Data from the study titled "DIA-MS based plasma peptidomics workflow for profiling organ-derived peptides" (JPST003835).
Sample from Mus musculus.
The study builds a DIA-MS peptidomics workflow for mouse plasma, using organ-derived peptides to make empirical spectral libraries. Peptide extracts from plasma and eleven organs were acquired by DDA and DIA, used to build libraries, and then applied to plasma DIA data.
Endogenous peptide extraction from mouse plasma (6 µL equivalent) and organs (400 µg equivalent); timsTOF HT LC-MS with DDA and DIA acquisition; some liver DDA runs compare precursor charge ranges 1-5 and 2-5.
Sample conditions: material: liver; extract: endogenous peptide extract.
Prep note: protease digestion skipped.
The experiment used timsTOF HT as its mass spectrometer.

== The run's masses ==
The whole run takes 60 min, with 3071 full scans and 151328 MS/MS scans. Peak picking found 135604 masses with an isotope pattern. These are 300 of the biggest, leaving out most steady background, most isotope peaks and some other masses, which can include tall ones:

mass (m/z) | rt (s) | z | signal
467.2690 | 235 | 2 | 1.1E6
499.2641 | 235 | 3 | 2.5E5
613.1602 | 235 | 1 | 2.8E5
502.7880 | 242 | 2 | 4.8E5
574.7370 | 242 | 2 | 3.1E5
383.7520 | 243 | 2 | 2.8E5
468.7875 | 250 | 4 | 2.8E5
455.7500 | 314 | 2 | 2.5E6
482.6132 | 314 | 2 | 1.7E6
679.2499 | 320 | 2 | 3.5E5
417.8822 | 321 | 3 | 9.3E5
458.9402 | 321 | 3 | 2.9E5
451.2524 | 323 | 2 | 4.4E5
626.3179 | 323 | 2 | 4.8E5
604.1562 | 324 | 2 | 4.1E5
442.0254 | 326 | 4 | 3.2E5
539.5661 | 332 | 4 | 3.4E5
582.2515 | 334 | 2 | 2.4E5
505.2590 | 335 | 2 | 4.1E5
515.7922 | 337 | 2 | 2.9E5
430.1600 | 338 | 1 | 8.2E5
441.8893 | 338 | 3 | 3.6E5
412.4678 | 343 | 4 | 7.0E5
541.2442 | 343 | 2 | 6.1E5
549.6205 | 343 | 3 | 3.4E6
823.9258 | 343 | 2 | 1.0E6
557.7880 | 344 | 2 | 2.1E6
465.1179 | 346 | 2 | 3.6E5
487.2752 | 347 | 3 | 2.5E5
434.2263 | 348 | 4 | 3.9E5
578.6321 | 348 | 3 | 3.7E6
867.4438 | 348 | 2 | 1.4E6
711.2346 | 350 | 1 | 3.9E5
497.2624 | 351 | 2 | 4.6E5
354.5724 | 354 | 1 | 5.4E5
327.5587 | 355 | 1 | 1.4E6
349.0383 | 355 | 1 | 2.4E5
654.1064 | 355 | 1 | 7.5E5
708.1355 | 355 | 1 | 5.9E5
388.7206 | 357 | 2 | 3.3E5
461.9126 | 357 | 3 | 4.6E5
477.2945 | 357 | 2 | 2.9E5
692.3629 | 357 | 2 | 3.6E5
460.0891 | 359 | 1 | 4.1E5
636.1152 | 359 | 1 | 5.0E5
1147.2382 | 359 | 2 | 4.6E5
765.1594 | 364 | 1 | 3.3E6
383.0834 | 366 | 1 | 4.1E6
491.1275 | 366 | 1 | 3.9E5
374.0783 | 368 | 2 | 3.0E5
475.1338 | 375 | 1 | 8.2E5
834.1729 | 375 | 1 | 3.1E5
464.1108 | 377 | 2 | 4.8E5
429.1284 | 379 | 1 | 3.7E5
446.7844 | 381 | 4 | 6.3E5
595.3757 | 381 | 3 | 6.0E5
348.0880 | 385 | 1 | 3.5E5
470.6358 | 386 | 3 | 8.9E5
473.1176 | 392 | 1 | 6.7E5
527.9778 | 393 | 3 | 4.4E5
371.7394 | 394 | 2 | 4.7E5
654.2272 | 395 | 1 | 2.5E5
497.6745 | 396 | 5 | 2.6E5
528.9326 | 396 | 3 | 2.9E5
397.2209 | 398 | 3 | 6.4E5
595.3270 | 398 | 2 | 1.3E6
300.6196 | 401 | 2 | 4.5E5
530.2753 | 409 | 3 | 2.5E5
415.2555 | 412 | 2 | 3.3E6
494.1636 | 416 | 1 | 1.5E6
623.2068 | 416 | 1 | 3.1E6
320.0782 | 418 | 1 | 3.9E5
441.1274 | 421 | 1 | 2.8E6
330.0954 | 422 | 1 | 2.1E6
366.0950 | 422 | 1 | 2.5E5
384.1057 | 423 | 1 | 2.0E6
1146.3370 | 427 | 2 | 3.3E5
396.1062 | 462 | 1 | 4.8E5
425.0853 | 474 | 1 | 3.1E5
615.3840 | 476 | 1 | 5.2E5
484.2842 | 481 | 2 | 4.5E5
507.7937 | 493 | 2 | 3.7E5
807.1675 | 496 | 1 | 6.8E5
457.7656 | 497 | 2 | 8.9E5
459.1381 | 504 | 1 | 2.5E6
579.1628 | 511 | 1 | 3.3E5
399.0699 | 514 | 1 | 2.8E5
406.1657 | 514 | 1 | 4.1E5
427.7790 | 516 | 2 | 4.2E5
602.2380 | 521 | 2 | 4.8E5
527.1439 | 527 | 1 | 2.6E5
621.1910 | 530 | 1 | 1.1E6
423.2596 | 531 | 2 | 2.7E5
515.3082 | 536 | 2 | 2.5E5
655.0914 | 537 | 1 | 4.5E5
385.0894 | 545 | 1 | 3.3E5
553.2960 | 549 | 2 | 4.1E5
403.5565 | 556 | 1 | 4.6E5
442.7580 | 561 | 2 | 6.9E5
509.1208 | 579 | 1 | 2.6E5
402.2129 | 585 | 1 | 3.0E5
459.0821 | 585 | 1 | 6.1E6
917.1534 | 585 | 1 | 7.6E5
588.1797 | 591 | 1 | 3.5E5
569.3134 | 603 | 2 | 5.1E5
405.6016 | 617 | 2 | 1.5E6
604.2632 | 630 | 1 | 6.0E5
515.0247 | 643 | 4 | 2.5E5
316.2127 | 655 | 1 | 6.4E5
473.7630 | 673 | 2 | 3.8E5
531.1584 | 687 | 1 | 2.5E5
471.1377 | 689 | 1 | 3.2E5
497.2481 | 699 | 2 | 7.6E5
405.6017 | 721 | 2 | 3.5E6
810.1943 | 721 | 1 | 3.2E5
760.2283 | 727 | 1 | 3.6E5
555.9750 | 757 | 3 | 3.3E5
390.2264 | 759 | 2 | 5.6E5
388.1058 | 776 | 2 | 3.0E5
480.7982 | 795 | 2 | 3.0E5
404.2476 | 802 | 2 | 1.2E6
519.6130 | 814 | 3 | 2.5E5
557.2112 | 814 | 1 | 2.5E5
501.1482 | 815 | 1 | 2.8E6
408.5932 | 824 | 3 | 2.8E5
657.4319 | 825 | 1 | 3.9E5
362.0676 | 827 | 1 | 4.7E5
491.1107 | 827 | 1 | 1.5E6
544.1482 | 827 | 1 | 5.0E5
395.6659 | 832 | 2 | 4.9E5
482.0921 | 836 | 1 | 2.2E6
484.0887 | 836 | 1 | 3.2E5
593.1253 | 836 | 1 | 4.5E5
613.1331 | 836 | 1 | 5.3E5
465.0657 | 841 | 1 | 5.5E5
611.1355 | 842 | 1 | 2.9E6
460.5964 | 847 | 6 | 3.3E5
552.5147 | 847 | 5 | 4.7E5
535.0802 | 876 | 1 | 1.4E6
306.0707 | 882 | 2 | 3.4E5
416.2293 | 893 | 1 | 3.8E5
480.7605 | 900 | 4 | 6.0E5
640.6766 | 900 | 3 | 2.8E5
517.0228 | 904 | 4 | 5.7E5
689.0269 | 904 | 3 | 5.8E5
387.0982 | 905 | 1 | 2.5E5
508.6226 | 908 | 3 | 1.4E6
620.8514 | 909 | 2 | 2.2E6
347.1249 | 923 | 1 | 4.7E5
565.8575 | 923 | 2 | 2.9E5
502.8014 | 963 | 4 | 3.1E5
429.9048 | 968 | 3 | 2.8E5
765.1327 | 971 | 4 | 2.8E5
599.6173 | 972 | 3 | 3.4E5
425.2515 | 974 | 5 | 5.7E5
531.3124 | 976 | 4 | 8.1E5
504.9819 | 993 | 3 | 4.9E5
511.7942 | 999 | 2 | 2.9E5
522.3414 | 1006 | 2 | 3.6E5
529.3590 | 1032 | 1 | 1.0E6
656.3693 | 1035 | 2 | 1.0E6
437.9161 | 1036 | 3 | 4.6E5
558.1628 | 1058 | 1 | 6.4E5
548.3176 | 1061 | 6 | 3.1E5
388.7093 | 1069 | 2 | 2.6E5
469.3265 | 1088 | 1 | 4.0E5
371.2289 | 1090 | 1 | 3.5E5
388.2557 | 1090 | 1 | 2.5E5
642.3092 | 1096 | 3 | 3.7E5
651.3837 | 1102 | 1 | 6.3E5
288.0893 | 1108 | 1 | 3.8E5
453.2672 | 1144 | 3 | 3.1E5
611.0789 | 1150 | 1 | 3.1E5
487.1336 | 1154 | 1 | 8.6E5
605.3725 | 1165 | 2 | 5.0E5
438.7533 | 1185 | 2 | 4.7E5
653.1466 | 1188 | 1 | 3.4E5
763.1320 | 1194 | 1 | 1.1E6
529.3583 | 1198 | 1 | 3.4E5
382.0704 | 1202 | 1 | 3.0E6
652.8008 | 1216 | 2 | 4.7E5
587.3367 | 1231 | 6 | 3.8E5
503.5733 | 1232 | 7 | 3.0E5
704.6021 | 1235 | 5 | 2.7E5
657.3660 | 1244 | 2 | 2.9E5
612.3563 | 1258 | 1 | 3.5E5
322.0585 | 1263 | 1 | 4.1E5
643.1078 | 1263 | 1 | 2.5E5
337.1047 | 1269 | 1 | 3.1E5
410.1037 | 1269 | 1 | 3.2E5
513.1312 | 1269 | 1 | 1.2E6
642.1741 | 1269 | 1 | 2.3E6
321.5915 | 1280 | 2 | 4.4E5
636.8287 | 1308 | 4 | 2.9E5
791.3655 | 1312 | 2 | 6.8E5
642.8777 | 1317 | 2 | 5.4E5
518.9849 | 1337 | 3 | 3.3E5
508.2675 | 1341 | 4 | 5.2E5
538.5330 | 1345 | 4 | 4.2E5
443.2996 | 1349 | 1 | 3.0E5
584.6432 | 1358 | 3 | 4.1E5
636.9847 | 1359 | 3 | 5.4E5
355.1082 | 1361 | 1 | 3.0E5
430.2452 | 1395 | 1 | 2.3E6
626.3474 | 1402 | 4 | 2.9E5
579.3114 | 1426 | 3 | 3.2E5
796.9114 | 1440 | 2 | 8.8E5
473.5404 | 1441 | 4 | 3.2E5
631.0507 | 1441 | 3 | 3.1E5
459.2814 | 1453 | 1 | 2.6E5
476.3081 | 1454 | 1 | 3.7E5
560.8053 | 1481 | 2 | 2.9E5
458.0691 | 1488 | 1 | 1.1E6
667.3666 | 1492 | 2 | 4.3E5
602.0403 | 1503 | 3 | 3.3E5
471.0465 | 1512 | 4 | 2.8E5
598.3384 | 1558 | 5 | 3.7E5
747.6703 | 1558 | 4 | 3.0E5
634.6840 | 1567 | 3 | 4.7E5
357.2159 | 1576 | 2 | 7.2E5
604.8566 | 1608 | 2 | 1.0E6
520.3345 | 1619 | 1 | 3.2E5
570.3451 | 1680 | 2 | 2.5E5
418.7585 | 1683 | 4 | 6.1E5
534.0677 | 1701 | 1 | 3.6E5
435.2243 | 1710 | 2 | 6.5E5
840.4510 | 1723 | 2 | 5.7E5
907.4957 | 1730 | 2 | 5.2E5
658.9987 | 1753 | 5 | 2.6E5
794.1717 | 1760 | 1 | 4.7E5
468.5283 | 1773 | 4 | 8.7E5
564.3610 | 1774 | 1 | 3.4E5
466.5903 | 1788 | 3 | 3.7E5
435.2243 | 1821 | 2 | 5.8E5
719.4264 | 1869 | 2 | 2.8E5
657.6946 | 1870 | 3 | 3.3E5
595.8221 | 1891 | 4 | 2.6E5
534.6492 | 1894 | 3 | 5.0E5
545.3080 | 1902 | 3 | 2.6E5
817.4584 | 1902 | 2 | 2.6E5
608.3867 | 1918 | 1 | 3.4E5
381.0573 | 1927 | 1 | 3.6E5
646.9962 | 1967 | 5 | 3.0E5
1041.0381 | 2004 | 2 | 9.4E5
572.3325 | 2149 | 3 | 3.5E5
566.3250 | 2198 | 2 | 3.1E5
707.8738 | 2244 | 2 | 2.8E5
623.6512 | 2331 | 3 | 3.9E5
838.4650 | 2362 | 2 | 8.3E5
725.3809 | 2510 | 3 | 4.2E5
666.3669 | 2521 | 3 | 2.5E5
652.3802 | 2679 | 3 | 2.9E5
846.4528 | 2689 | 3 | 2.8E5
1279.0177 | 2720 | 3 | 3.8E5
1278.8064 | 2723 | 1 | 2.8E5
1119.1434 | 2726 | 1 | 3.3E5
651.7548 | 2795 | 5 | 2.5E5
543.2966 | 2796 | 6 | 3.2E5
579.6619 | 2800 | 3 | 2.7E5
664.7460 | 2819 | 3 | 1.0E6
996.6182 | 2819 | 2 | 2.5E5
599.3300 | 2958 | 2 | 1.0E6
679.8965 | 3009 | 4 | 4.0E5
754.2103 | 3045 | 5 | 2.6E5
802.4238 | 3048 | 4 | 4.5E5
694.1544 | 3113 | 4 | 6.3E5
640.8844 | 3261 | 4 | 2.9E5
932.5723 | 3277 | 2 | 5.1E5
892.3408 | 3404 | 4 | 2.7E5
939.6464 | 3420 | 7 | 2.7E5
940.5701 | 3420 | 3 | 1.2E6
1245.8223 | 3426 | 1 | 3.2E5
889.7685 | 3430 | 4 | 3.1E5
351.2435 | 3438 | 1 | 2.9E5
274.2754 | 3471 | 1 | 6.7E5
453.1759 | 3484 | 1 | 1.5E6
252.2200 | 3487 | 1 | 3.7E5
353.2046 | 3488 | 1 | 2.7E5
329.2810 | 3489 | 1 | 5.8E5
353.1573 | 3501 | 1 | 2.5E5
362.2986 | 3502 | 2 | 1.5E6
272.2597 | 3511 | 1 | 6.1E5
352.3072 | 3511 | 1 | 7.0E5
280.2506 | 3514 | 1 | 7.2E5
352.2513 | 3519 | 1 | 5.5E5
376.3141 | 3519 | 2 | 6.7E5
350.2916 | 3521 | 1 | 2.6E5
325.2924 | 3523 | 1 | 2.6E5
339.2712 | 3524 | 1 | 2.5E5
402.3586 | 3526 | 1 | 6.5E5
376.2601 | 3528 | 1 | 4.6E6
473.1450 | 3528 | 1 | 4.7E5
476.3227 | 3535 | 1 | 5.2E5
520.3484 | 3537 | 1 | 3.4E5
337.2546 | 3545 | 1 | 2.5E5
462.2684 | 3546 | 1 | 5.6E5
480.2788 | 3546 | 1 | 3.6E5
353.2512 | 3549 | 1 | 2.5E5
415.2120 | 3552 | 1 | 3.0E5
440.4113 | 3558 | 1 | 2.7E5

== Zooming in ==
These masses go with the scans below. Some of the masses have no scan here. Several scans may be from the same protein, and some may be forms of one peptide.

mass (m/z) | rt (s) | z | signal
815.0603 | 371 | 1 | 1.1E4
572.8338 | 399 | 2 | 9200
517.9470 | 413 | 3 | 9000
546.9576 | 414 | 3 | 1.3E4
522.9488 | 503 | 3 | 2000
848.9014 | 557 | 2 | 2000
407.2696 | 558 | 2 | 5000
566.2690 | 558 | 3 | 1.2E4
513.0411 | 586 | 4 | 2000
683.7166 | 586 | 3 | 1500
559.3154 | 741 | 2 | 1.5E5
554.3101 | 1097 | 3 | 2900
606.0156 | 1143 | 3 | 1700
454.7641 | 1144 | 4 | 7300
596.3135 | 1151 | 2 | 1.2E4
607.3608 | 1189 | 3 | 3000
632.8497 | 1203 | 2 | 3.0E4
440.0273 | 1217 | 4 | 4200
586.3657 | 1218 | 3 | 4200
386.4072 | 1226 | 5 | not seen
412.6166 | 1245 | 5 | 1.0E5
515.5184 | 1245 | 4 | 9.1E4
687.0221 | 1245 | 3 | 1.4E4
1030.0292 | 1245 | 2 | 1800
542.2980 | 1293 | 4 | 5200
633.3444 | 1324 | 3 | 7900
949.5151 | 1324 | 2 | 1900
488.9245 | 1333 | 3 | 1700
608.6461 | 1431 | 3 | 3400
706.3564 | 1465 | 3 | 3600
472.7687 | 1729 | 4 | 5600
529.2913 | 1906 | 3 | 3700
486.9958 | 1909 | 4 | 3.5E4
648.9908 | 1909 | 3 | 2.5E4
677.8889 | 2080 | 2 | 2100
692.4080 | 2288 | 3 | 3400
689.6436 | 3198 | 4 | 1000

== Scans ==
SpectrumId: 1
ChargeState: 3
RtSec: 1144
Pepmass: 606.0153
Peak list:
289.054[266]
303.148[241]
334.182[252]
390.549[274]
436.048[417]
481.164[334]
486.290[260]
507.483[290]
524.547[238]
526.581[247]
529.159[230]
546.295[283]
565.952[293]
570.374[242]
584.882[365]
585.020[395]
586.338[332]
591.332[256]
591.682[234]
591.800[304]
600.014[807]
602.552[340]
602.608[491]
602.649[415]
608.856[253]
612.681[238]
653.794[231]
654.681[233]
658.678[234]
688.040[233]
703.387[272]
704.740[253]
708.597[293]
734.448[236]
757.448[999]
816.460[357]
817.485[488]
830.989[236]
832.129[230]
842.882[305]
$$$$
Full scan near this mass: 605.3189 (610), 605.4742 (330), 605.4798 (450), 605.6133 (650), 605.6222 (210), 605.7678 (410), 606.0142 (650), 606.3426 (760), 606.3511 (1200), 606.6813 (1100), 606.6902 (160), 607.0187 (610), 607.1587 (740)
Matched peaks: y2 (303.148) | b5 (570.374) | y5 (586.338) | parent-H2O^3+ (600.014) | b14^2+ (757.448) | y14^2+ (816.460) | b15^2+ (830.989)
Top candidate: ALKTRGNTPKYGLIFH (strong)

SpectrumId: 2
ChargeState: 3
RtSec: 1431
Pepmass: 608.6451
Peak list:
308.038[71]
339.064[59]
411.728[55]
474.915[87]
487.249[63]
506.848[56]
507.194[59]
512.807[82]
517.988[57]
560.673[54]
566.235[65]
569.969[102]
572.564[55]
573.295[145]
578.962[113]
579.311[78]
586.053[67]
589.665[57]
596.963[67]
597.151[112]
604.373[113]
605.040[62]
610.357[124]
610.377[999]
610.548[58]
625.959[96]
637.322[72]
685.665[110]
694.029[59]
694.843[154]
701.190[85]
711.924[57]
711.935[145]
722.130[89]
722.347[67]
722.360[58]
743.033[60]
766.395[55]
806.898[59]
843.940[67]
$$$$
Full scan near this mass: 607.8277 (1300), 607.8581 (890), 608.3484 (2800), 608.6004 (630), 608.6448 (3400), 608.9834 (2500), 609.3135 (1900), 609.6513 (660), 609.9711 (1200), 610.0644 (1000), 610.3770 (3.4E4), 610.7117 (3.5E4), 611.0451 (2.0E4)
Matched peaks: b13^2+ (694.843) | y15-NH3^2+ (806.898) | y16^2+ (843.940)
Top candidate: HGLGNRVSVMSYSAKFA (weak)

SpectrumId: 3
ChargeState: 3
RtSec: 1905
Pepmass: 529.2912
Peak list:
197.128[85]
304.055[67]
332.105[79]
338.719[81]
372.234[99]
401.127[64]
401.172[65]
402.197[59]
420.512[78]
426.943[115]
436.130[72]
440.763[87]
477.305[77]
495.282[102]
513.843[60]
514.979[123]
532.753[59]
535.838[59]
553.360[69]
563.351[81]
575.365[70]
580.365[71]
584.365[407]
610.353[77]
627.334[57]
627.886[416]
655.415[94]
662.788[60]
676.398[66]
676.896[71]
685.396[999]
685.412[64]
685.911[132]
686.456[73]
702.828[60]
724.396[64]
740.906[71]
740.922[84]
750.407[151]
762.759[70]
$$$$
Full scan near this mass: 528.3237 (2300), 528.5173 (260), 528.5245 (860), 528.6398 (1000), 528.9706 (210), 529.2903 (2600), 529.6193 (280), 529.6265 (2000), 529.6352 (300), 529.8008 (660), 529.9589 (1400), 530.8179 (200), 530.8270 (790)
Matched peaks: b4-H2O (401.127) | y9^2+ (535.838) | y10-H2O^2+ (575.365) | y10^2+ (584.365) | y11^2+ (627.886) | y12^2+ (685.396) | y13-H2O^2+ (740.906)
Top candidate: SEDSPTIEAVRLLR (strong)

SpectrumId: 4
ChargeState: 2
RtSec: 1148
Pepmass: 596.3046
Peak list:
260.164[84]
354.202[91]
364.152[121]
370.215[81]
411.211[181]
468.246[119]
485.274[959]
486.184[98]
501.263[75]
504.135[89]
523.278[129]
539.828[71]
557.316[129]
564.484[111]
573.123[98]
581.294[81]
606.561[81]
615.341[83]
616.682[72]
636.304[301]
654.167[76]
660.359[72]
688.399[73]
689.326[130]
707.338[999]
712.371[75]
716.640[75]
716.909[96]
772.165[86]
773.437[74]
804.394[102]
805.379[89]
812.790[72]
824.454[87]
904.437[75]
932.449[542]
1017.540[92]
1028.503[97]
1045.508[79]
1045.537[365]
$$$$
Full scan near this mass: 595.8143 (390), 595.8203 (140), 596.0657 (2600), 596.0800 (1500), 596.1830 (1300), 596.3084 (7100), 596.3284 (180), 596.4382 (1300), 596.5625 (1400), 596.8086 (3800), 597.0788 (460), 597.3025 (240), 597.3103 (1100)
Matched peaks: y2 (260.164) | int TDF (364.152) | y4-NH3 (468.246) | y4 (485.274) | b10^2+ (523.278) | b6 (636.304) | b7-H2O (689.326) | b7 (707.338) | b8 (804.394) | b9 (932.449) | a10 (1017.540) | b10-NH3 (1028.503) | b10 (1045.537)
Top candidate: SGKTDFAPQLQ (very strong)

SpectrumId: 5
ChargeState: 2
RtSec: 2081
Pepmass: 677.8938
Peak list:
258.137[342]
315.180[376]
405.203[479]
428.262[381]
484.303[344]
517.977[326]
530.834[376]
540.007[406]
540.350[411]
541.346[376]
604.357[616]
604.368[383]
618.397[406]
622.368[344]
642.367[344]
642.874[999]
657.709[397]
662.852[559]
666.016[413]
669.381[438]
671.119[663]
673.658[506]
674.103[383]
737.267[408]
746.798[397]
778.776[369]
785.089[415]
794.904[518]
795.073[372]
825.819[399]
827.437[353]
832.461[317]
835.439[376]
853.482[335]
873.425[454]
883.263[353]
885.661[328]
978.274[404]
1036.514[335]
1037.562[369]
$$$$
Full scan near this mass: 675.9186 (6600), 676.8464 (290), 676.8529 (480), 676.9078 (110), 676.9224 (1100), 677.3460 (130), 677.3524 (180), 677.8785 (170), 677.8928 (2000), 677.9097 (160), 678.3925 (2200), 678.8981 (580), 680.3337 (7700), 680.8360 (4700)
Matched peaks: y3 (405.203) | b9-H2O^2+ (530.834) | b10^2+ (604.368) | y10^2+ (642.367) | parent-NH3^2+ (669.381) | y6 (832.461)
Top candidate: APQLLKWLKEE (weak); else SARLLPRWREA (very weak)
More than one sequence is compatible with the scan.

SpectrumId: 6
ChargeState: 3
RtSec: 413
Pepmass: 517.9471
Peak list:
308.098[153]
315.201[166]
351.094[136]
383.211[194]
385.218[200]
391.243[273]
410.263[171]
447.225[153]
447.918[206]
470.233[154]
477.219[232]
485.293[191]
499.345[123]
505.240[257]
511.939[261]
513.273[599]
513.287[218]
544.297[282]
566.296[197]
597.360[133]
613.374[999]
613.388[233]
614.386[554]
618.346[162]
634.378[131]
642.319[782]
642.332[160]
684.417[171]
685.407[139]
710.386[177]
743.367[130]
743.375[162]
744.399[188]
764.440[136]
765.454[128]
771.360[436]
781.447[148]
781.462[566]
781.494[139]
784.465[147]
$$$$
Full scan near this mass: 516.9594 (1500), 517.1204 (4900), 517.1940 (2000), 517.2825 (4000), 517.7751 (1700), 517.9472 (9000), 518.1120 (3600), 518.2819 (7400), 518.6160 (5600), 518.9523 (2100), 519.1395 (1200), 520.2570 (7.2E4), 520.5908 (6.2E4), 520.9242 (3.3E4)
Matched peaks: b3 (385.218) | y7^2+ (391.243) | b8^2+ (470.233) | parent-H2O^3+ (511.939) | b4 (513.273) | y5 (613.374) | b5 (642.319) | y6 (684.417) | b12^2+ (710.386) | a6 (743.367) | y7-NH3 (764.440) | b6 (771.360) | y7 (781.462)
Top candidate: RDLQEEPAPVRKN (very strong)

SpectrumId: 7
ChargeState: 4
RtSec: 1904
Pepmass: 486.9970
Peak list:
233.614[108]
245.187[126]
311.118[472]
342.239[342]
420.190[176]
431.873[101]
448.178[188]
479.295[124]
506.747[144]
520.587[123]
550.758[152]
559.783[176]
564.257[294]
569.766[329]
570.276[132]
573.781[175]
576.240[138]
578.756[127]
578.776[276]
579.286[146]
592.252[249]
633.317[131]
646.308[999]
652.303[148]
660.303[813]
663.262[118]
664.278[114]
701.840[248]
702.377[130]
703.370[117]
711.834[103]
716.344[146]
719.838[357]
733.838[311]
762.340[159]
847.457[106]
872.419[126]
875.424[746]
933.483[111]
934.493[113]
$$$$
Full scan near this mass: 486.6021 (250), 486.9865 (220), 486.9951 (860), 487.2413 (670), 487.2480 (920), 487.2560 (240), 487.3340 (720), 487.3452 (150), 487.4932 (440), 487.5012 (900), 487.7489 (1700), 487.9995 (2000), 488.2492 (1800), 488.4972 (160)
Matched peaks: y2 (245.187) | b2 (311.118) | y3 (342.239) | b3 (448.178) | y4 (479.295) | b8^2+ (506.747) | b10-H2O^2+ (569.766) | b4 (576.240) | b10^2+ (578.776) | b11^2+ (660.303) | b5 (663.262) | b12^2+ (733.838) | b6 (762.340) | b7 (875.424) | y8 (933.483) | y8 isotope (934.493)
Top candidate: (ac)-MHHQSVLHSGYFHPLL (very strong)

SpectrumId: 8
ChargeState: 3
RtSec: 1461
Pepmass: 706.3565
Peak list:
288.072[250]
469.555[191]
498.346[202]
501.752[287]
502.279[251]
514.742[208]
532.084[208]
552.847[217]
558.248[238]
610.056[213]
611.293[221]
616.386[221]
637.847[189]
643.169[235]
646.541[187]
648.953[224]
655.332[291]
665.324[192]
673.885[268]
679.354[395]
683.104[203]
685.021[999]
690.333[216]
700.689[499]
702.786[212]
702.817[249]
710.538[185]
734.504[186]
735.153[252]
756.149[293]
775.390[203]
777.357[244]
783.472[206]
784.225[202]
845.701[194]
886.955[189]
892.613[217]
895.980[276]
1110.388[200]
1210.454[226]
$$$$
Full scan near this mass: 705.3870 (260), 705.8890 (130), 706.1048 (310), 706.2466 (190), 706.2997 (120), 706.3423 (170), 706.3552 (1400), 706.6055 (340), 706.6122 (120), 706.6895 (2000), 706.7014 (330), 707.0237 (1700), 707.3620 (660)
Matched peaks: y4 (498.346) | b8^2+ (514.742) | b9^2+ (558.248) | parent-CH4SO^3+ (685.021) | parent-NH3^3+ (700.689) | y15-H2O^2+ (886.955) | y15^2+ (895.980)
Top candidate: (ac)-M(ox)HHQSVLHSGYFHPLLR (weak)

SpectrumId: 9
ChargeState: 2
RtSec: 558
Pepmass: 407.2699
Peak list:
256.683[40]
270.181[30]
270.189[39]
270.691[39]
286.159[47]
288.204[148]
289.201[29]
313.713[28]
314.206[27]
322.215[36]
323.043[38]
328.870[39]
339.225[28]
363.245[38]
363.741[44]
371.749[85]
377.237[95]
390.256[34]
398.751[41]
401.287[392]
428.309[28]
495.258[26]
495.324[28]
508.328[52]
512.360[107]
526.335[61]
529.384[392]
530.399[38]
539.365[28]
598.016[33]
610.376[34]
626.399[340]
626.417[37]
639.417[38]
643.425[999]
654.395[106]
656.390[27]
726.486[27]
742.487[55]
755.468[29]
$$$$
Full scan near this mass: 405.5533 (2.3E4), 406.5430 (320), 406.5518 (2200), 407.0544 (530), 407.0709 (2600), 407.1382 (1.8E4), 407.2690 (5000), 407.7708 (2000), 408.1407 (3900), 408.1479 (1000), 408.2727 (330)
Matched peaks: no assignments
Top candidate: unassigned

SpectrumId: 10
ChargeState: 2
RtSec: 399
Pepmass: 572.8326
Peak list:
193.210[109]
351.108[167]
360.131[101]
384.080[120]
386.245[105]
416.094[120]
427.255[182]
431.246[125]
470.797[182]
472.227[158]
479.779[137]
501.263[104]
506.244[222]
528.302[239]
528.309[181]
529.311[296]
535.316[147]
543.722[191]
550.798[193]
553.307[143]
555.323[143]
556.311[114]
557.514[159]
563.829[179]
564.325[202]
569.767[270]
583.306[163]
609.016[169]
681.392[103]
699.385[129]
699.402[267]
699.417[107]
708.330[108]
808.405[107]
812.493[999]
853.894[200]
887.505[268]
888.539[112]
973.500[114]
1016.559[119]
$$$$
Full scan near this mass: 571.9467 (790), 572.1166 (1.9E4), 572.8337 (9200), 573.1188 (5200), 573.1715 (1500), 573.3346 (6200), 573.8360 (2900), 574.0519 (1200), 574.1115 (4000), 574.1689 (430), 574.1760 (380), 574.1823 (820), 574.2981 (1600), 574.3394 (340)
Matched peaks: b3 (386.245) | int DVVI (427.255) | b8^2+ (470.797) | b4 (501.263) | y5-NH3 (528.302) | b9^2+ (528.309) | parent-H2O^2+ (563.829) | parent-NH3^2+ (564.325) | b5-NH3 (583.306) | b6-H2O (681.392) | b6 (699.402) | b7 (812.493) | y8 (887.505) | y9 (1016.559)
Top candidate: KEKDVVIKDA (very strong)

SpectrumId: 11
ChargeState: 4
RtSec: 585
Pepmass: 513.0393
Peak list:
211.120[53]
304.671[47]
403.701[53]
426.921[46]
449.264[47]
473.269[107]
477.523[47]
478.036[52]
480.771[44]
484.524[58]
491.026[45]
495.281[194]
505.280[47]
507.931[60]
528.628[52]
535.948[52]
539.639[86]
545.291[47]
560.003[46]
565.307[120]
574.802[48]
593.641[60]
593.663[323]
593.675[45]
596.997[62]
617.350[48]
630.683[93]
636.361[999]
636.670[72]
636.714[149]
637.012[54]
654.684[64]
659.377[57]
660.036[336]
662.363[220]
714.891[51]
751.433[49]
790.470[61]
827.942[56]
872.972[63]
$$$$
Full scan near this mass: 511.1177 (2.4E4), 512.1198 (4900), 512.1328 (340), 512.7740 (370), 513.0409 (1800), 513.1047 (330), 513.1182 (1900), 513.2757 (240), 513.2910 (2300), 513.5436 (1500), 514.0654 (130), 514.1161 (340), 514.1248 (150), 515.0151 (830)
Matched peaks: y16^4+ (477.523) | y17^4+ (495.281) | b5 (505.280) | y5 (565.307) | y15^3+ (593.663) | y16^3+ (636.361) | y11^2+ (659.377) | y17^3+ (660.036) | y6 (662.363) | y7 (790.470)
Top candidate: AAKYARAERELKPARVYG (strong)

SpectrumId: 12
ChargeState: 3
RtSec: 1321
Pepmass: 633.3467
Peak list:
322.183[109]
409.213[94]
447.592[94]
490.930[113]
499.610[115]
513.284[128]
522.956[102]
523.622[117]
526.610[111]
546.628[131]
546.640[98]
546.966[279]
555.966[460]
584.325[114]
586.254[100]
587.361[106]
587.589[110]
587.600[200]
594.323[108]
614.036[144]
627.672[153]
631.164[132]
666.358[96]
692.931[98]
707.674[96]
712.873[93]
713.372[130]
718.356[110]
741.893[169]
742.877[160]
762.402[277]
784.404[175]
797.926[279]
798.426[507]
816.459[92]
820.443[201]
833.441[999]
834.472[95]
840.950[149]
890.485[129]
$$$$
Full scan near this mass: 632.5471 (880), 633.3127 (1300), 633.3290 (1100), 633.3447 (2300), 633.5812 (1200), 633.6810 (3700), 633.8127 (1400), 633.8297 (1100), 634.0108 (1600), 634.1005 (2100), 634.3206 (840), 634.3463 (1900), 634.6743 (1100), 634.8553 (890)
Matched peaks: b3 (322.183) | b4 (409.213) | parent-NH3^3+ (627.672) | b7 (666.358) | b13^2+ (712.873) | b13^2+ isotope (713.372) | b14^2+ (762.402) | b15^2+ (797.926) | b15^2+ isotope (798.426) | b16^2+ (833.441)
Top candidate: AIHSSVAKQMKNEVAALT (strong)

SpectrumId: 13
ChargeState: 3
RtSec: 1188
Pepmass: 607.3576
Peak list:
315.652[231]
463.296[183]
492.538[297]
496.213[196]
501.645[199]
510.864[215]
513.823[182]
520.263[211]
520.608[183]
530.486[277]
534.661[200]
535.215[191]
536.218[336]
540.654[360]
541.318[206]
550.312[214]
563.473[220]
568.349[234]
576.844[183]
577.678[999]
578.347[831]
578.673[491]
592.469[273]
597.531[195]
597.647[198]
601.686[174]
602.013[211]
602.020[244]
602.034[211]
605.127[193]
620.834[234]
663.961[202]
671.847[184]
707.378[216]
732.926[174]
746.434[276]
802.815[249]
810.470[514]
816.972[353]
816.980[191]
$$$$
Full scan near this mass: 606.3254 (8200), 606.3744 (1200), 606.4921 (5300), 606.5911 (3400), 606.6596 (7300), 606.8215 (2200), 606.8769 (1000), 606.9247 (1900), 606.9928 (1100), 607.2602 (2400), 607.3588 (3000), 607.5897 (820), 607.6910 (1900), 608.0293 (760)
Matched peaks: b8^2+ (463.296) | b9^2+ (513.823) | y15^3+ (578.347) | parent-NH3^3+ (601.686) | parent-NH3^3+ isotope (602.020) | y13^2+ (746.434) | y14^2+ (810.470)
Top candidate: SIKNIQKITKSMKMVA (strong)

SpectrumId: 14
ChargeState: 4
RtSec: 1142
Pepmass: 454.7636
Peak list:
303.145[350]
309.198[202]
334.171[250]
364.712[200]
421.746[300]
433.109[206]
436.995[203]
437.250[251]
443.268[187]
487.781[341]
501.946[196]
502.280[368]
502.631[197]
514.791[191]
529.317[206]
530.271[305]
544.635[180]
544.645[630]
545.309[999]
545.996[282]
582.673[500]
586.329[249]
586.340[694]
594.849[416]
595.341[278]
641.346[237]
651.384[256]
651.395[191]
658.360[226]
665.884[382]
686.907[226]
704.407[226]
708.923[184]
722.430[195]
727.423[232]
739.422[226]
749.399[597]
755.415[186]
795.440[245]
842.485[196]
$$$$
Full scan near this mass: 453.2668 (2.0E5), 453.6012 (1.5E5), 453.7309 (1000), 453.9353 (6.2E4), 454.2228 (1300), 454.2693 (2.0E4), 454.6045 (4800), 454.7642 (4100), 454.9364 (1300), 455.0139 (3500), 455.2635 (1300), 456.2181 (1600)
Matched peaks: y2 (303.145) | b8^2+ (421.746) | y8^2+ (487.781) | y13^3+ (501.946) | y4 (529.317) | y14^3+ (544.635) | y5 (586.340) | y6 (749.399) | b8 (842.485)
Top candidate: ALKTRGNTPKYGLIFH (strong)

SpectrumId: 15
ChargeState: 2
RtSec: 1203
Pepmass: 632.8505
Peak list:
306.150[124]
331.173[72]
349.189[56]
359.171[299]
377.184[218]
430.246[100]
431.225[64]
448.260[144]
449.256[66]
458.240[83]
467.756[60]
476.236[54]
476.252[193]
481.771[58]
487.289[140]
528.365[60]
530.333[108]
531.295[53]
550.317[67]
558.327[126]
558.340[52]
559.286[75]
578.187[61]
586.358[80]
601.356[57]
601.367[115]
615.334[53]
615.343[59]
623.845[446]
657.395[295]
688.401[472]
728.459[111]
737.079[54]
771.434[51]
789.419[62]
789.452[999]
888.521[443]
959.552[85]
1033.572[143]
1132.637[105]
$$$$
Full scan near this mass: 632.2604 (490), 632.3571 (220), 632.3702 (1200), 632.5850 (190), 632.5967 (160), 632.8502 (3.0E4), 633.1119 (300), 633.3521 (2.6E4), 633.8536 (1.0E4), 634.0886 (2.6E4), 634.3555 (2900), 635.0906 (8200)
Matched peaks: b3 (306.150) | a4 (349.189) | b4-H2O (359.171) | b4 (377.184) | a5 (448.260) | b5-H2O (458.240) | b5 (476.252) | b10^2+ (481.771) | y5 (530.333) | y12-H2O^2+ (550.317) | b6-H2O (559.286) | y6 (601.367) | parent-H2O^2+ (623.845) | y7 (688.401) | y8-H2O (771.434) | y8 (789.452) | y9 (888.521) | y10 (959.552) | b11 (1033.572) | b12 (1132.637)
Top candidate: FGTAVTSAKVAVN (very strong)

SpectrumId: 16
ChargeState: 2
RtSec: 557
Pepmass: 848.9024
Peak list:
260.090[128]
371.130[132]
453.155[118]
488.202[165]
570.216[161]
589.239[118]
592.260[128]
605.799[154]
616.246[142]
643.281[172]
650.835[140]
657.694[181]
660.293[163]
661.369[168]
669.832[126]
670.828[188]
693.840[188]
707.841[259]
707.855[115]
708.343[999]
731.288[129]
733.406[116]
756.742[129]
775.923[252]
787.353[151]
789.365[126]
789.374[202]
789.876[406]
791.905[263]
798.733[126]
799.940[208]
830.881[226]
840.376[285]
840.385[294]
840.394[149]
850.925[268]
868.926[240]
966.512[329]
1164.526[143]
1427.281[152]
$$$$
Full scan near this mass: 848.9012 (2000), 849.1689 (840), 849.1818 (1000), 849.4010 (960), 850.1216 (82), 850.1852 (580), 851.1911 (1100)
Matched peaks: b3 (260.090) | b5 (488.202) | b6 (616.246) | y5 (661.369) | y11^2+ (669.832) | b13^2+ (707.841) | b7 (731.288) | b14^2+ (789.374) | parent-NH3^2+ (840.385) | y8 (966.512) | b11 (1164.526)
Top candidate: DSGVEQDPHAKHLYT (very strong)

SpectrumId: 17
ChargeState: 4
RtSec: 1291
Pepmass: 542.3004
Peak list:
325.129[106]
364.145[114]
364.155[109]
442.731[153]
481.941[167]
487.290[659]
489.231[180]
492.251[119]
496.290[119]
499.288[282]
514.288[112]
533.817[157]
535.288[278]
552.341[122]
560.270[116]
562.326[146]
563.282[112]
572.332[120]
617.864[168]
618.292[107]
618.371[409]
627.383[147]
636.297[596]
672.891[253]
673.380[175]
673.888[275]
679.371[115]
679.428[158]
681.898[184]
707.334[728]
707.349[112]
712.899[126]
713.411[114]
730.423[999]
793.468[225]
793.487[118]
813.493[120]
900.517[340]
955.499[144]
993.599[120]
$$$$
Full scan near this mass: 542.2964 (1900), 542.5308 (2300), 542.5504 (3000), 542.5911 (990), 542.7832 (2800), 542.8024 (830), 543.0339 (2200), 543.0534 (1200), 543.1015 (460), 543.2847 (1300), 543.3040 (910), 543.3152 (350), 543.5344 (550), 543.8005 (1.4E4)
Matched peaks: y12^3+ (487.290) | b5 (489.231) | y10^2+ (617.864) | b6-H2O (618.292) | b6 (636.297) | y11-H2O^2+ (672.891) | y11-NH3^2+ (673.380) | y11-NH3^2+ isotope (673.888) | y5 (679.428) | y11^2+ (681.898) | b7 (707.334) | y12^2+ (730.423) | y6 (793.468) | y8 (993.599)
Top candidate: SGKTDFAPQLQSLNKKRFT (strong)

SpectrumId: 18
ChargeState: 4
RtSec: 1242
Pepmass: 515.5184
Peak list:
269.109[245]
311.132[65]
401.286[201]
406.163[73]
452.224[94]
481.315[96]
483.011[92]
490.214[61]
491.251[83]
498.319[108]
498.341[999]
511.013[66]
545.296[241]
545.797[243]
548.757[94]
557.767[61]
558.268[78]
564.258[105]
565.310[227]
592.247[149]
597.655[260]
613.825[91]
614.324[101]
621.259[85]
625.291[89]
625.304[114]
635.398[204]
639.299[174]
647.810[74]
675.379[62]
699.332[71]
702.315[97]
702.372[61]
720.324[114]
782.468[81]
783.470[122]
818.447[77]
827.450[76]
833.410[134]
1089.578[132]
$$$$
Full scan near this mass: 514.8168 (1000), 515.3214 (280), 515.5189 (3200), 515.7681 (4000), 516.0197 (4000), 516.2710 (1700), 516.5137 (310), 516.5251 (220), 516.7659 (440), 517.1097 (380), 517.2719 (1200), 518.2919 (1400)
Matched peaks: b2 (269.109) | b5^2+ (311.132) | y3 (401.286) | b3 (406.163) | int HQSV (452.224) | y4-NH3 (481.315) | int HHQS (490.214) | y4 (498.341) | parent-H2O^4+ (511.013) | y9^2+ (545.296) | y9^2+ isotope (545.797) | b10-H2O^2+ (548.757) | b10^2+ (557.767) | b10^2+ isotope (558.268) | y15^3+ (597.655) | y10^2+ (613.825) | y10^2+ isotope (614.324) | b5 (621.259) | y5 (635.398) | b11^2+ (639.299) | b6-H2O (702.315) | b6 (720.324) | y6 (782.468) | y14-H2O^2+ (818.447) | y14^2+ (827.450) | b7 (833.410) | y9 (1089.578)
Top candidate: MHHQSVLHSGYFHPLLR (very strong)

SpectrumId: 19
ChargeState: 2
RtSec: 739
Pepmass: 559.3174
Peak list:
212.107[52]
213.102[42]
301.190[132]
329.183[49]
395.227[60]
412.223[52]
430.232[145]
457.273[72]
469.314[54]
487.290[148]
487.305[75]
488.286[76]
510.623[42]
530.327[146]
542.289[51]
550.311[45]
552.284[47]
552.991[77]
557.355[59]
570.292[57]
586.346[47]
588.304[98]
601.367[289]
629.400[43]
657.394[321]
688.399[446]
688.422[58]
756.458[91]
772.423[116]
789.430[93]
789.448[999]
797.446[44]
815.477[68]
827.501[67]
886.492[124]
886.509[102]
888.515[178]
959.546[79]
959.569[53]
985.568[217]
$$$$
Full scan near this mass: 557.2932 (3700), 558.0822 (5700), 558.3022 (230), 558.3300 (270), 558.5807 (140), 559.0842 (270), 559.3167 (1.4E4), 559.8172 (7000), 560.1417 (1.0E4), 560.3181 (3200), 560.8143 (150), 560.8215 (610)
Against scan 15, this peptide measures about 147.07 Da lighter. Shared peaks include scan 15's y5, y6, y7, y8, y9 and y10. Shifted by that mass: scan 15's b5 to 329.183 (b4 here), b11 to 886.492 (b10 here), b12 to 985.568 (b11 here).
Matched peaks: b3-H2O (212.107) | y6^2+ (301.190) | b4 (329.183) | y8^2+ (395.227) | b5-H2O (412.223) | b5 (430.232) | y5 (530.327) | parent-H2O^2+ (550.311) | b7-H2O (570.292) | b7 (588.304) | y6 (601.367) | y7 (688.399) | y8-NH3 (772.423) | y8 (789.448) | b9-H2O (797.446) | b9 (815.477) | b10 (886.492) | y9 (888.515) | y10 (959.546) | b11 (985.568)
Top candidate: GTAVTSAKVAVN (very strong)

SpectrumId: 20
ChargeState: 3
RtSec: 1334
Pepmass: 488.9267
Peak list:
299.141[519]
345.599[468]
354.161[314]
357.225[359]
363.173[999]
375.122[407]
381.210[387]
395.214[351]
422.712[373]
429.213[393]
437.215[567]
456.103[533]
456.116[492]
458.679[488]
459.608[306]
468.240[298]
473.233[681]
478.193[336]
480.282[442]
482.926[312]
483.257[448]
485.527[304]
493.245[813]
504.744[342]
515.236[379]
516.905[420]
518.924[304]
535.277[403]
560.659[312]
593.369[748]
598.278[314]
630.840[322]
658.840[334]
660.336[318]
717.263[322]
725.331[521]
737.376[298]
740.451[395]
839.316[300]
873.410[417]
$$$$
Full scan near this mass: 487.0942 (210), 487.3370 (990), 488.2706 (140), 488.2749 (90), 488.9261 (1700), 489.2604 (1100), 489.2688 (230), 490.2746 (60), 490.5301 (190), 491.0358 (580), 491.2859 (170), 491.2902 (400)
Matched peaks: b5^2+ (299.141) | b6-H2O^2+ (354.161) | b6^2+ (363.173) | y3 (381.210) | b3 (395.214) | int SDQF (478.193) | y4 (480.282) | b8^2+ (493.245) | y5 (593.369) | b6 (725.331)
Top candidate: RTHSDQFLVSFK (very strong)

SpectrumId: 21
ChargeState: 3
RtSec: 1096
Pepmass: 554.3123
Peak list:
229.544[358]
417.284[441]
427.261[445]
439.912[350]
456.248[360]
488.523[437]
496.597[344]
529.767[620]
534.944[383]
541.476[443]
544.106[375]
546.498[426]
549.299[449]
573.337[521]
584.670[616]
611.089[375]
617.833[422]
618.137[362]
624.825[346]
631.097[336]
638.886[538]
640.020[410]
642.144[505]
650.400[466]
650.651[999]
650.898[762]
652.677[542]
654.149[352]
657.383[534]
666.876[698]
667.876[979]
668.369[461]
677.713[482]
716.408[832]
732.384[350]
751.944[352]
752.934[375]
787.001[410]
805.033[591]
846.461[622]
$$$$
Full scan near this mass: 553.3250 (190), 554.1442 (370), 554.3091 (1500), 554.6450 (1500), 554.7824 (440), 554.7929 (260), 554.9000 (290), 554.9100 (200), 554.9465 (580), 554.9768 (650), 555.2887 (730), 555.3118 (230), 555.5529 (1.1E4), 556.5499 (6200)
Matched peaks: y13^2+ (666.876) | b8 (716.408) | y8 (846.461)
Top candidate: GTAVTSAKVAVNGVHLH (weak)

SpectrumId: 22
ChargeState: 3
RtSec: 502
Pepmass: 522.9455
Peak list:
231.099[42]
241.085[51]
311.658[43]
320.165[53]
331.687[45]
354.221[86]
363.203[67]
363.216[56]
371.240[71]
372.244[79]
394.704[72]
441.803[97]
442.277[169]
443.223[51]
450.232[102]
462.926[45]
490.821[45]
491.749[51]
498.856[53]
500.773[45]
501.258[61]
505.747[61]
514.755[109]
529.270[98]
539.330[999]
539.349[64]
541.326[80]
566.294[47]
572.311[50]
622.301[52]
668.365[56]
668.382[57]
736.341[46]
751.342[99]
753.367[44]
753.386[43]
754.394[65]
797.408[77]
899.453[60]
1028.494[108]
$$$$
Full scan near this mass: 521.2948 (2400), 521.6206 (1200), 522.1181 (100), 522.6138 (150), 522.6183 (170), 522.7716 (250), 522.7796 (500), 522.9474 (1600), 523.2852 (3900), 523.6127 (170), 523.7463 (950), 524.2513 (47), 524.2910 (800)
Matched peaks: y3 (371.240) | y4 (442.277) | b7^2+ (450.232) | b8-H2O^2+ (505.747) | b8^2+ (514.755) | b4 (529.270) | y5 (539.330) | y6 (668.365) | b6-NH3 (753.386) | y7 (797.408) | b7 (899.453) | b8 (1028.494)
Top candidate: EKRDLQEEPAPVR (very strong)

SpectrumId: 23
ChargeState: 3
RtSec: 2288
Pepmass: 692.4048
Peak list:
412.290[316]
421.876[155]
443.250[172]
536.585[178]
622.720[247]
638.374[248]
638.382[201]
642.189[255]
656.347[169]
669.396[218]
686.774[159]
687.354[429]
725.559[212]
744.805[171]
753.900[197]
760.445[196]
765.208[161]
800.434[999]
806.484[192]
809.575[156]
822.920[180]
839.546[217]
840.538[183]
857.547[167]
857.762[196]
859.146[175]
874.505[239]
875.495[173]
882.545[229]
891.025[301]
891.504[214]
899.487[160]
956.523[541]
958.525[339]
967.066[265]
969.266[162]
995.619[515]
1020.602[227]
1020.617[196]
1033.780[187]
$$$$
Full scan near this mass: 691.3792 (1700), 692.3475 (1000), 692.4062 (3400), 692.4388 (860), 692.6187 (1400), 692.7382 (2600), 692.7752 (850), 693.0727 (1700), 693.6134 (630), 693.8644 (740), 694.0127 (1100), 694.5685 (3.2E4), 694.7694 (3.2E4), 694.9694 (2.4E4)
Matched peaks: int IKGI (412.290) | y12^2+ (638.382) | b7 (687.354) | y14^2+ (760.445) | b8 (800.434) | y16^2+ (874.505) | b18^2+ (891.025) | b9 (899.487) | b10 (956.523) | y18^2+ (967.066) | y9 (1020.602)
Top candidate: AAGKEVMIVGVGEKIKGILY (strong)

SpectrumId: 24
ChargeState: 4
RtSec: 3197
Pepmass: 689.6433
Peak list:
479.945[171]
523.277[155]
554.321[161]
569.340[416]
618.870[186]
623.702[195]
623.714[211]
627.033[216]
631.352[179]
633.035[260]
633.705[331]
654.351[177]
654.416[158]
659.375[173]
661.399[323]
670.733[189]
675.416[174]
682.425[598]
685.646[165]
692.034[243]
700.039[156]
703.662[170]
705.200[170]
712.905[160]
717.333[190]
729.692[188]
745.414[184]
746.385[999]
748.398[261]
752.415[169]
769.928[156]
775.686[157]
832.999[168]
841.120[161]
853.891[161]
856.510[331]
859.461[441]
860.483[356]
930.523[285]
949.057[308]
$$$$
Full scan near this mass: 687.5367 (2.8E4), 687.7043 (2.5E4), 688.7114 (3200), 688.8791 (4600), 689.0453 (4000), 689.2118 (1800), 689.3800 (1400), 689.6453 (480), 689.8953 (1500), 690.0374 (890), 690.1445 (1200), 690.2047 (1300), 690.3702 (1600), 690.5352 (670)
Matched peaks: y8^2+ (523.277) | b5 (569.340) | y5 (631.352) | b17^3+ (633.035) | b12-NH3^2+ (654.416) | b18^3+ (670.733) | b6 (682.425) | y6 (746.385) | y7 (859.461) | b17^2+ (949.057)
Top candidate: RALIDIVSSLKKSGELWLDAYLHK (strong)

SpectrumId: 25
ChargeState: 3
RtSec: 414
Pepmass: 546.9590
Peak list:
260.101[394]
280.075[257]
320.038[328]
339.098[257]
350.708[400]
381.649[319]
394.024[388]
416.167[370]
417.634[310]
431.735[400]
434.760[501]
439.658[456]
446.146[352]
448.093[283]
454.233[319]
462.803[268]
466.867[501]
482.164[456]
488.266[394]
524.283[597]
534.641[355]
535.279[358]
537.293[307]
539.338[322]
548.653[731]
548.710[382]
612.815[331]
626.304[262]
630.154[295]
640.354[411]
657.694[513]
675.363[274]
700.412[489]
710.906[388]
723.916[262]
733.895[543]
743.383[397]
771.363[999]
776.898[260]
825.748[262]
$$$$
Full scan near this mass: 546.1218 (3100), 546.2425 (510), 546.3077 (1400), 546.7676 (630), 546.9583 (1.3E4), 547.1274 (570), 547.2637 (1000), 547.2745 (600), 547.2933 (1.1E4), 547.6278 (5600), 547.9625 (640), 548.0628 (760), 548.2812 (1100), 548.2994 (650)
Against scan 6, this peptide measures about 87.04 Da heavier. The peaks in common include that scan's b6. Shifted by that mass, divided by the ion's charge: that scan's y5 to 700.412 (y6 here), y7^2+ to 434.760 (y8^2+ here).
Matched peaks: y6^2+ (350.708) | y8^2+ (434.760) | y12-H2O^2+ (675.363) | y6 (700.412) | b6 (771.363)
Top candidate: RDLQEEPAPVRKNS (weak)

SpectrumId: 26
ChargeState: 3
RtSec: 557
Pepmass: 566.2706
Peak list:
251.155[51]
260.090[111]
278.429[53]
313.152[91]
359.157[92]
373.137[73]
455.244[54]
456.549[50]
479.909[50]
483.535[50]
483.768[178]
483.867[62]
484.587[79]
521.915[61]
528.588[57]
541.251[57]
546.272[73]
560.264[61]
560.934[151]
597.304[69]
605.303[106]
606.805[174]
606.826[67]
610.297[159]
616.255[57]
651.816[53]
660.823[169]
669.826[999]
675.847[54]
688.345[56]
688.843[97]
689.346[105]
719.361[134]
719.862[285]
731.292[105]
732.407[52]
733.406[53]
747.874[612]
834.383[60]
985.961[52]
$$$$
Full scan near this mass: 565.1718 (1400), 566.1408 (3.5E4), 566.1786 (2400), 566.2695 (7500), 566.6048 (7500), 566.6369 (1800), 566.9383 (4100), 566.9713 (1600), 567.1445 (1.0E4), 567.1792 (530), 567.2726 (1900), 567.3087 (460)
Same neutral mass as scan 16, at another charge and at about the same time. The peaks in common include scan 16's b3, b6, b7 and y11^2+.
Matched peaks: b3 (260.090) | b4 (359.157) | int EQD (373.137) | y12^3+ (479.909) | y8^2+ (483.768) | parent-H2O^3+ (560.264) | y10^2+ (605.303) | b6 (616.255) | y11-H2O^2+ (660.823) | y11^2+ (669.826) | y12^2+ (719.361) | b7 (731.292) | y6 (732.407) | y13^2+ (747.874)
Top candidate: DSGVEQDPHAKHLYT (very strong)

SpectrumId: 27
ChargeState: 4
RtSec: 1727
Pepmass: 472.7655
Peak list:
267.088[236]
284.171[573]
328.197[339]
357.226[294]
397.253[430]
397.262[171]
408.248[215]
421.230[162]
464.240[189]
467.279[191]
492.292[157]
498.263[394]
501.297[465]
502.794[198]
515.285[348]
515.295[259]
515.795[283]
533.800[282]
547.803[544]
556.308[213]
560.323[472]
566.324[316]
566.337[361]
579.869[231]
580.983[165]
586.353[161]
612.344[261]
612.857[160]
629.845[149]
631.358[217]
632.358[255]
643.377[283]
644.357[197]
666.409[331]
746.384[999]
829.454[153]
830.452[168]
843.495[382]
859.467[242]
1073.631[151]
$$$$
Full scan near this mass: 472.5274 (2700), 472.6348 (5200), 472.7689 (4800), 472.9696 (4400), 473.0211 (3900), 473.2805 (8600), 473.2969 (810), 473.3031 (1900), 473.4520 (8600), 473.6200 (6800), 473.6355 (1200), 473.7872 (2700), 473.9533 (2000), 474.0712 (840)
Compared with scan 24, the neutral mass is about 867.51 Da lighter. Shared peaks include scan 24's y5, y6 and y7.
Matched peaks: y2 (284.171) | y3 (397.253) | y7-H2O^2+ (421.230) | b9^2+ (515.285) | y4 (560.323) | y5 (631.358) | y6 (746.384) | b8 (843.495) | y7 (859.467)
Top candidate: SLKKSGELWLDAYLHK (strong)

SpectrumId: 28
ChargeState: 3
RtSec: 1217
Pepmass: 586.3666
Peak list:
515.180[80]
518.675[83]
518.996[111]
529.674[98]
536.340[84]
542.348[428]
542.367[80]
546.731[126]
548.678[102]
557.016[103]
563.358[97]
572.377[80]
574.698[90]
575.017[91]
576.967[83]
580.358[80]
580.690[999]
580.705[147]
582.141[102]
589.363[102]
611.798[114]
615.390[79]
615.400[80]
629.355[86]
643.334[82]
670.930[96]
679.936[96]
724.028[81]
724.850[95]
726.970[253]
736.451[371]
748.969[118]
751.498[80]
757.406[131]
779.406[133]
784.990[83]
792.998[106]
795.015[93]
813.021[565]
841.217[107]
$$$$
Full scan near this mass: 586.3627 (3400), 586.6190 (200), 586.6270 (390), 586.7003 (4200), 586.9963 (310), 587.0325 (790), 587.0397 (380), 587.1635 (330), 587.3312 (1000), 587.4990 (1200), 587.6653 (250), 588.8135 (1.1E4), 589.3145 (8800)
Matched peaks: parent-H2O^3+ (580.358) | parent-NH3^3+ (580.690) | y5 (589.363) | y12^2+ (736.451) | b13^2+ (748.969) | y13^2+ (792.998) | b14^2+ (813.021)
Top candidate: ATLKDITRRLKSIKN (strong)

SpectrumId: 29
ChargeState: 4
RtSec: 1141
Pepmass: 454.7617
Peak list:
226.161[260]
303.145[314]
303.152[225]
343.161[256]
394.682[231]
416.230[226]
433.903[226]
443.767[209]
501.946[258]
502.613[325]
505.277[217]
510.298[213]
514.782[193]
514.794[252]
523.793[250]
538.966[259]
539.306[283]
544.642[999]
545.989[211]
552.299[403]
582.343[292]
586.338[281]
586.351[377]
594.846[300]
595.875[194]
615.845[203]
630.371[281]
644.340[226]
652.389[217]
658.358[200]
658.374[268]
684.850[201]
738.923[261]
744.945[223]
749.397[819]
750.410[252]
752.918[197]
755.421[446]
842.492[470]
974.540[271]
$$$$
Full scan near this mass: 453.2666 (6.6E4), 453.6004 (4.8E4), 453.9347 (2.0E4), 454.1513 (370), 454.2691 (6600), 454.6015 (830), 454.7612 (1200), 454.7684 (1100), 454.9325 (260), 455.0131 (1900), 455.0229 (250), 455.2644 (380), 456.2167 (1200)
Same precursor as scan 14 and at about the same time. Recurring here: that scan's b8, y2, y5, y6, y13^3+ and y14^3+.
Matched peaks: y2 (303.145) | y3 (416.230) | y13^3+ (501.946) | y14^3+ (544.642) | y15^3+ (582.343) | y5 (586.338) | b11^2+ (615.845) | y6 (749.397) | b8 (842.492) | y8 (974.540)
Top candidate: ALKTRGNTPKYGLIFH (very strong)

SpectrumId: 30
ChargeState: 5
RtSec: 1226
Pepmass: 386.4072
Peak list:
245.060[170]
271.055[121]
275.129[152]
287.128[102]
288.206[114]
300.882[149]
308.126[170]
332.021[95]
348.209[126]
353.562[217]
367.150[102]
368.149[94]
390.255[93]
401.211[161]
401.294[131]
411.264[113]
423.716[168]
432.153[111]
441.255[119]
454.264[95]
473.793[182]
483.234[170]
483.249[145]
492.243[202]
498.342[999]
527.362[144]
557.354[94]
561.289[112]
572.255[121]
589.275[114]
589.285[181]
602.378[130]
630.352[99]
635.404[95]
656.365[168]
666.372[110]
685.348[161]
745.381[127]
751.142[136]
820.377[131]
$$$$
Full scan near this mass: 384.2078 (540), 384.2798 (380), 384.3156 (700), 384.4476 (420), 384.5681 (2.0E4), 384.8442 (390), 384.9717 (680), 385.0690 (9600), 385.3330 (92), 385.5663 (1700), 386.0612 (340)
Relative to scan 18, the neutral mass is about 131.04 Da lighter. Shared peaks include that scan's y3, y4 and y5. Shifted by that mass, divided by the ion's charge: that scan's b6 to 589.285 (b5 here), b10^2+ to 492.243 (b9^2+ here).
Matched peaks: b2 (275.129) | y2 (288.206) | int SGY (308.126) | int HPL (348.209) | y3 (401.294) | b9-H2O^2+ (483.234) | b9^2+ (492.243) | y4 (498.342) | b5-NH3 (572.255) | b5 (589.285) | y5 (635.404) | b6-NH3 (685.348)
Top candidate: HHQSVLHSGYFHPLLR (strong)

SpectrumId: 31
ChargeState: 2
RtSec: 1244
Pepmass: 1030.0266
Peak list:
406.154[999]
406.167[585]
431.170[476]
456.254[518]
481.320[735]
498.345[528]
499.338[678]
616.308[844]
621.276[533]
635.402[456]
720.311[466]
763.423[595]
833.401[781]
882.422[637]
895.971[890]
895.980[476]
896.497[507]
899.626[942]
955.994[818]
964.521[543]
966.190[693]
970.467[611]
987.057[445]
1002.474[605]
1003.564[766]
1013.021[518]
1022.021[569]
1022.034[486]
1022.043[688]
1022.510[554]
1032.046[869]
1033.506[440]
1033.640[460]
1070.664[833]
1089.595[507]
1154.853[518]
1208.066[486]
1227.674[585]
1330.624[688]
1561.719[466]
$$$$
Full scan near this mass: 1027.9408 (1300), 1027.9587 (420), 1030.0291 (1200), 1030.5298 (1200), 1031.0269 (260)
Same neutral mass as scan 18, in a different charge state and at about the same time. The peaks in common include that scan's b3, b6, b7, y4, y5 and y9.
Matched peaks: b3 (406.167) | y4-NH3 (481.320) | y4 (498.345) | y5 (635.402) | b6 (720.311) | y13^2+ (763.423) | b7 (833.401) | y15^2+ (895.980) | y16-NH3^2+ (955.994) | y16^2+ (964.521) | b8 (970.467) | y9 (1089.595) | b13 (1561.719)
Top candidate: MHHQSVLHSGYFHPLLR (very strong)

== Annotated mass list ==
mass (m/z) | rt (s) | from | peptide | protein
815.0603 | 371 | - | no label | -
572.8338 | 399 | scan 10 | KEKDVVIKDA | Lrpprc
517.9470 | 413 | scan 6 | RDLQEEPAPVRKN | Lrpprc
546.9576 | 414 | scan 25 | RDLQEEPAPVRKNS (uncertain) | Lrpprc, if the peptide is right
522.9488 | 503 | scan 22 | EKRDLQEEPAPVR | Lrpprc
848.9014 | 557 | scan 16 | DSGVEQDPHAKHLYT | Txndc5
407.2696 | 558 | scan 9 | no label | -
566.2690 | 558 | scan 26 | DSGVEQDPHAKHLYT | Txndc5
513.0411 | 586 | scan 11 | AAKYARAERELKPARVYG | Atp5f1c
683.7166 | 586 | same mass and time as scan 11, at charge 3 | AAKYARAERELKPARVYG | Atp5f1c
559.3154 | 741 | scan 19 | GTAVTSAKVAVN | Bphl
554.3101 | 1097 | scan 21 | GTAVTSAKVAVNGVHLH (uncertain) | Bphl, if the peptide is right
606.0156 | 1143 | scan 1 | ALKTRGNTPKYGLIFH | Nop56
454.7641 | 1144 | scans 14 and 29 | ALKTRGNTPKYGLIFH | Nop56
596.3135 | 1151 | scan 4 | SGKTDFAPQLQ | Bphl
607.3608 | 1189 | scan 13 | SIKNIQKITKSMKMVA | Atp5f1c
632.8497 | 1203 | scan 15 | FGTAVTSAKVAVN | Bphl
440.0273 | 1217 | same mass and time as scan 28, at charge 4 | ATLKDITRRLKSIKN | Atp5f1c
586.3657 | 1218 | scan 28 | ATLKDITRRLKSIKN | Atp5f1c
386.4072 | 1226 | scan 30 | HHQSVLHSGYFHPLLR | Alad
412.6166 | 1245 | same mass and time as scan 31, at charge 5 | MHHQSVLHSGYFHPLLR | Alad
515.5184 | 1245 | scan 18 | MHHQSVLHSGYFHPLLR | Alad
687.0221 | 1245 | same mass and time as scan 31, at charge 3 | MHHQSVLHSGYFHPLLR | Alad
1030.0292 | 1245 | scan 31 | MHHQSVLHSGYFHPLLR | Alad
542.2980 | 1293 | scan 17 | SGKTDFAPQLQSLNKKRFT | Bphl
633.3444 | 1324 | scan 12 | AIHSSVAKQMKNEVAALT | Atp5f1c
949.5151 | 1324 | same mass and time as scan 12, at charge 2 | AIHSSVAKQMKNEVAALT | Atp5f1c
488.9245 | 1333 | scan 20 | RTHSDQFLVSFK | Atp5f1c
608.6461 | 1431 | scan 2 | HGLGNRVSVMSYSAKFA (uncertain) | Alad, if the peptide is right
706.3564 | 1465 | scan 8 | (ac)-M(ox)HHQSVLHSGYFHPLLR (only a guess) | Alad, if the peptide is right
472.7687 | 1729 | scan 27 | SLKKSGELWLDAYLHK | Fads2
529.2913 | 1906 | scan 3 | SEDSPTIEAVRLLR | Alad
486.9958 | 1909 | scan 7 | (ac)-MHHQSVLHSGYFHPLL | Alad
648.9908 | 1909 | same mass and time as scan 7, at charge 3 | (ac)-MHHQSVLHSGYFHPLL | Alad
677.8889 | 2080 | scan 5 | APQLLKWLKEE (uncertain) | Alad, if the peptide is right
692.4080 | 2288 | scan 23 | AAGKEVMIVGVGEKIKGILY | Atp5f1c
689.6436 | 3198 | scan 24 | RALIDIVSSLKKSGELWLDAYLHK | Fads2

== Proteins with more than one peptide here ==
- Scans 3, 7, 18, 30 and 31: 4 peptides of Delta-aminolevulinic acid dehydratase (Alad, P10518). These scans cover residues 1-17 and 96-109 of its 330 residues. Scans 2, 5 and 8 may belong here too.
- Scans 4, 15, 17 and 19: 4 peptides of Serine hydrolase BPHL (Bphl, Q8R164). These scans cover residues 35-47 and 72-90 of its 291 residues. Scan 21 may belong here too.
- Scans 6, 10 and 22: 3 peptides of Leucine-rich PPR motif-containing protein, mitochondrial (Lrpprc, Q6PB66). These scans cover residues 64-78 and 774-783 of its 1392 residues. Scan 25 may belong here too.
- Scans 11, 12, 13, 20, 23 and 28: 6 peptides of ATP synthase F(1) complex subunit gamma, mitochondrial (Atp5f1c, Q91VR2). These scans cover residues 26-70 and 105-154 of its 298 residues.
- Scans 24 and 27: 2 peptides of Acyl-CoA 6-desaturase (Fads2, Q9Z0R9). These scans cover residues 421-444 of its 444 residues.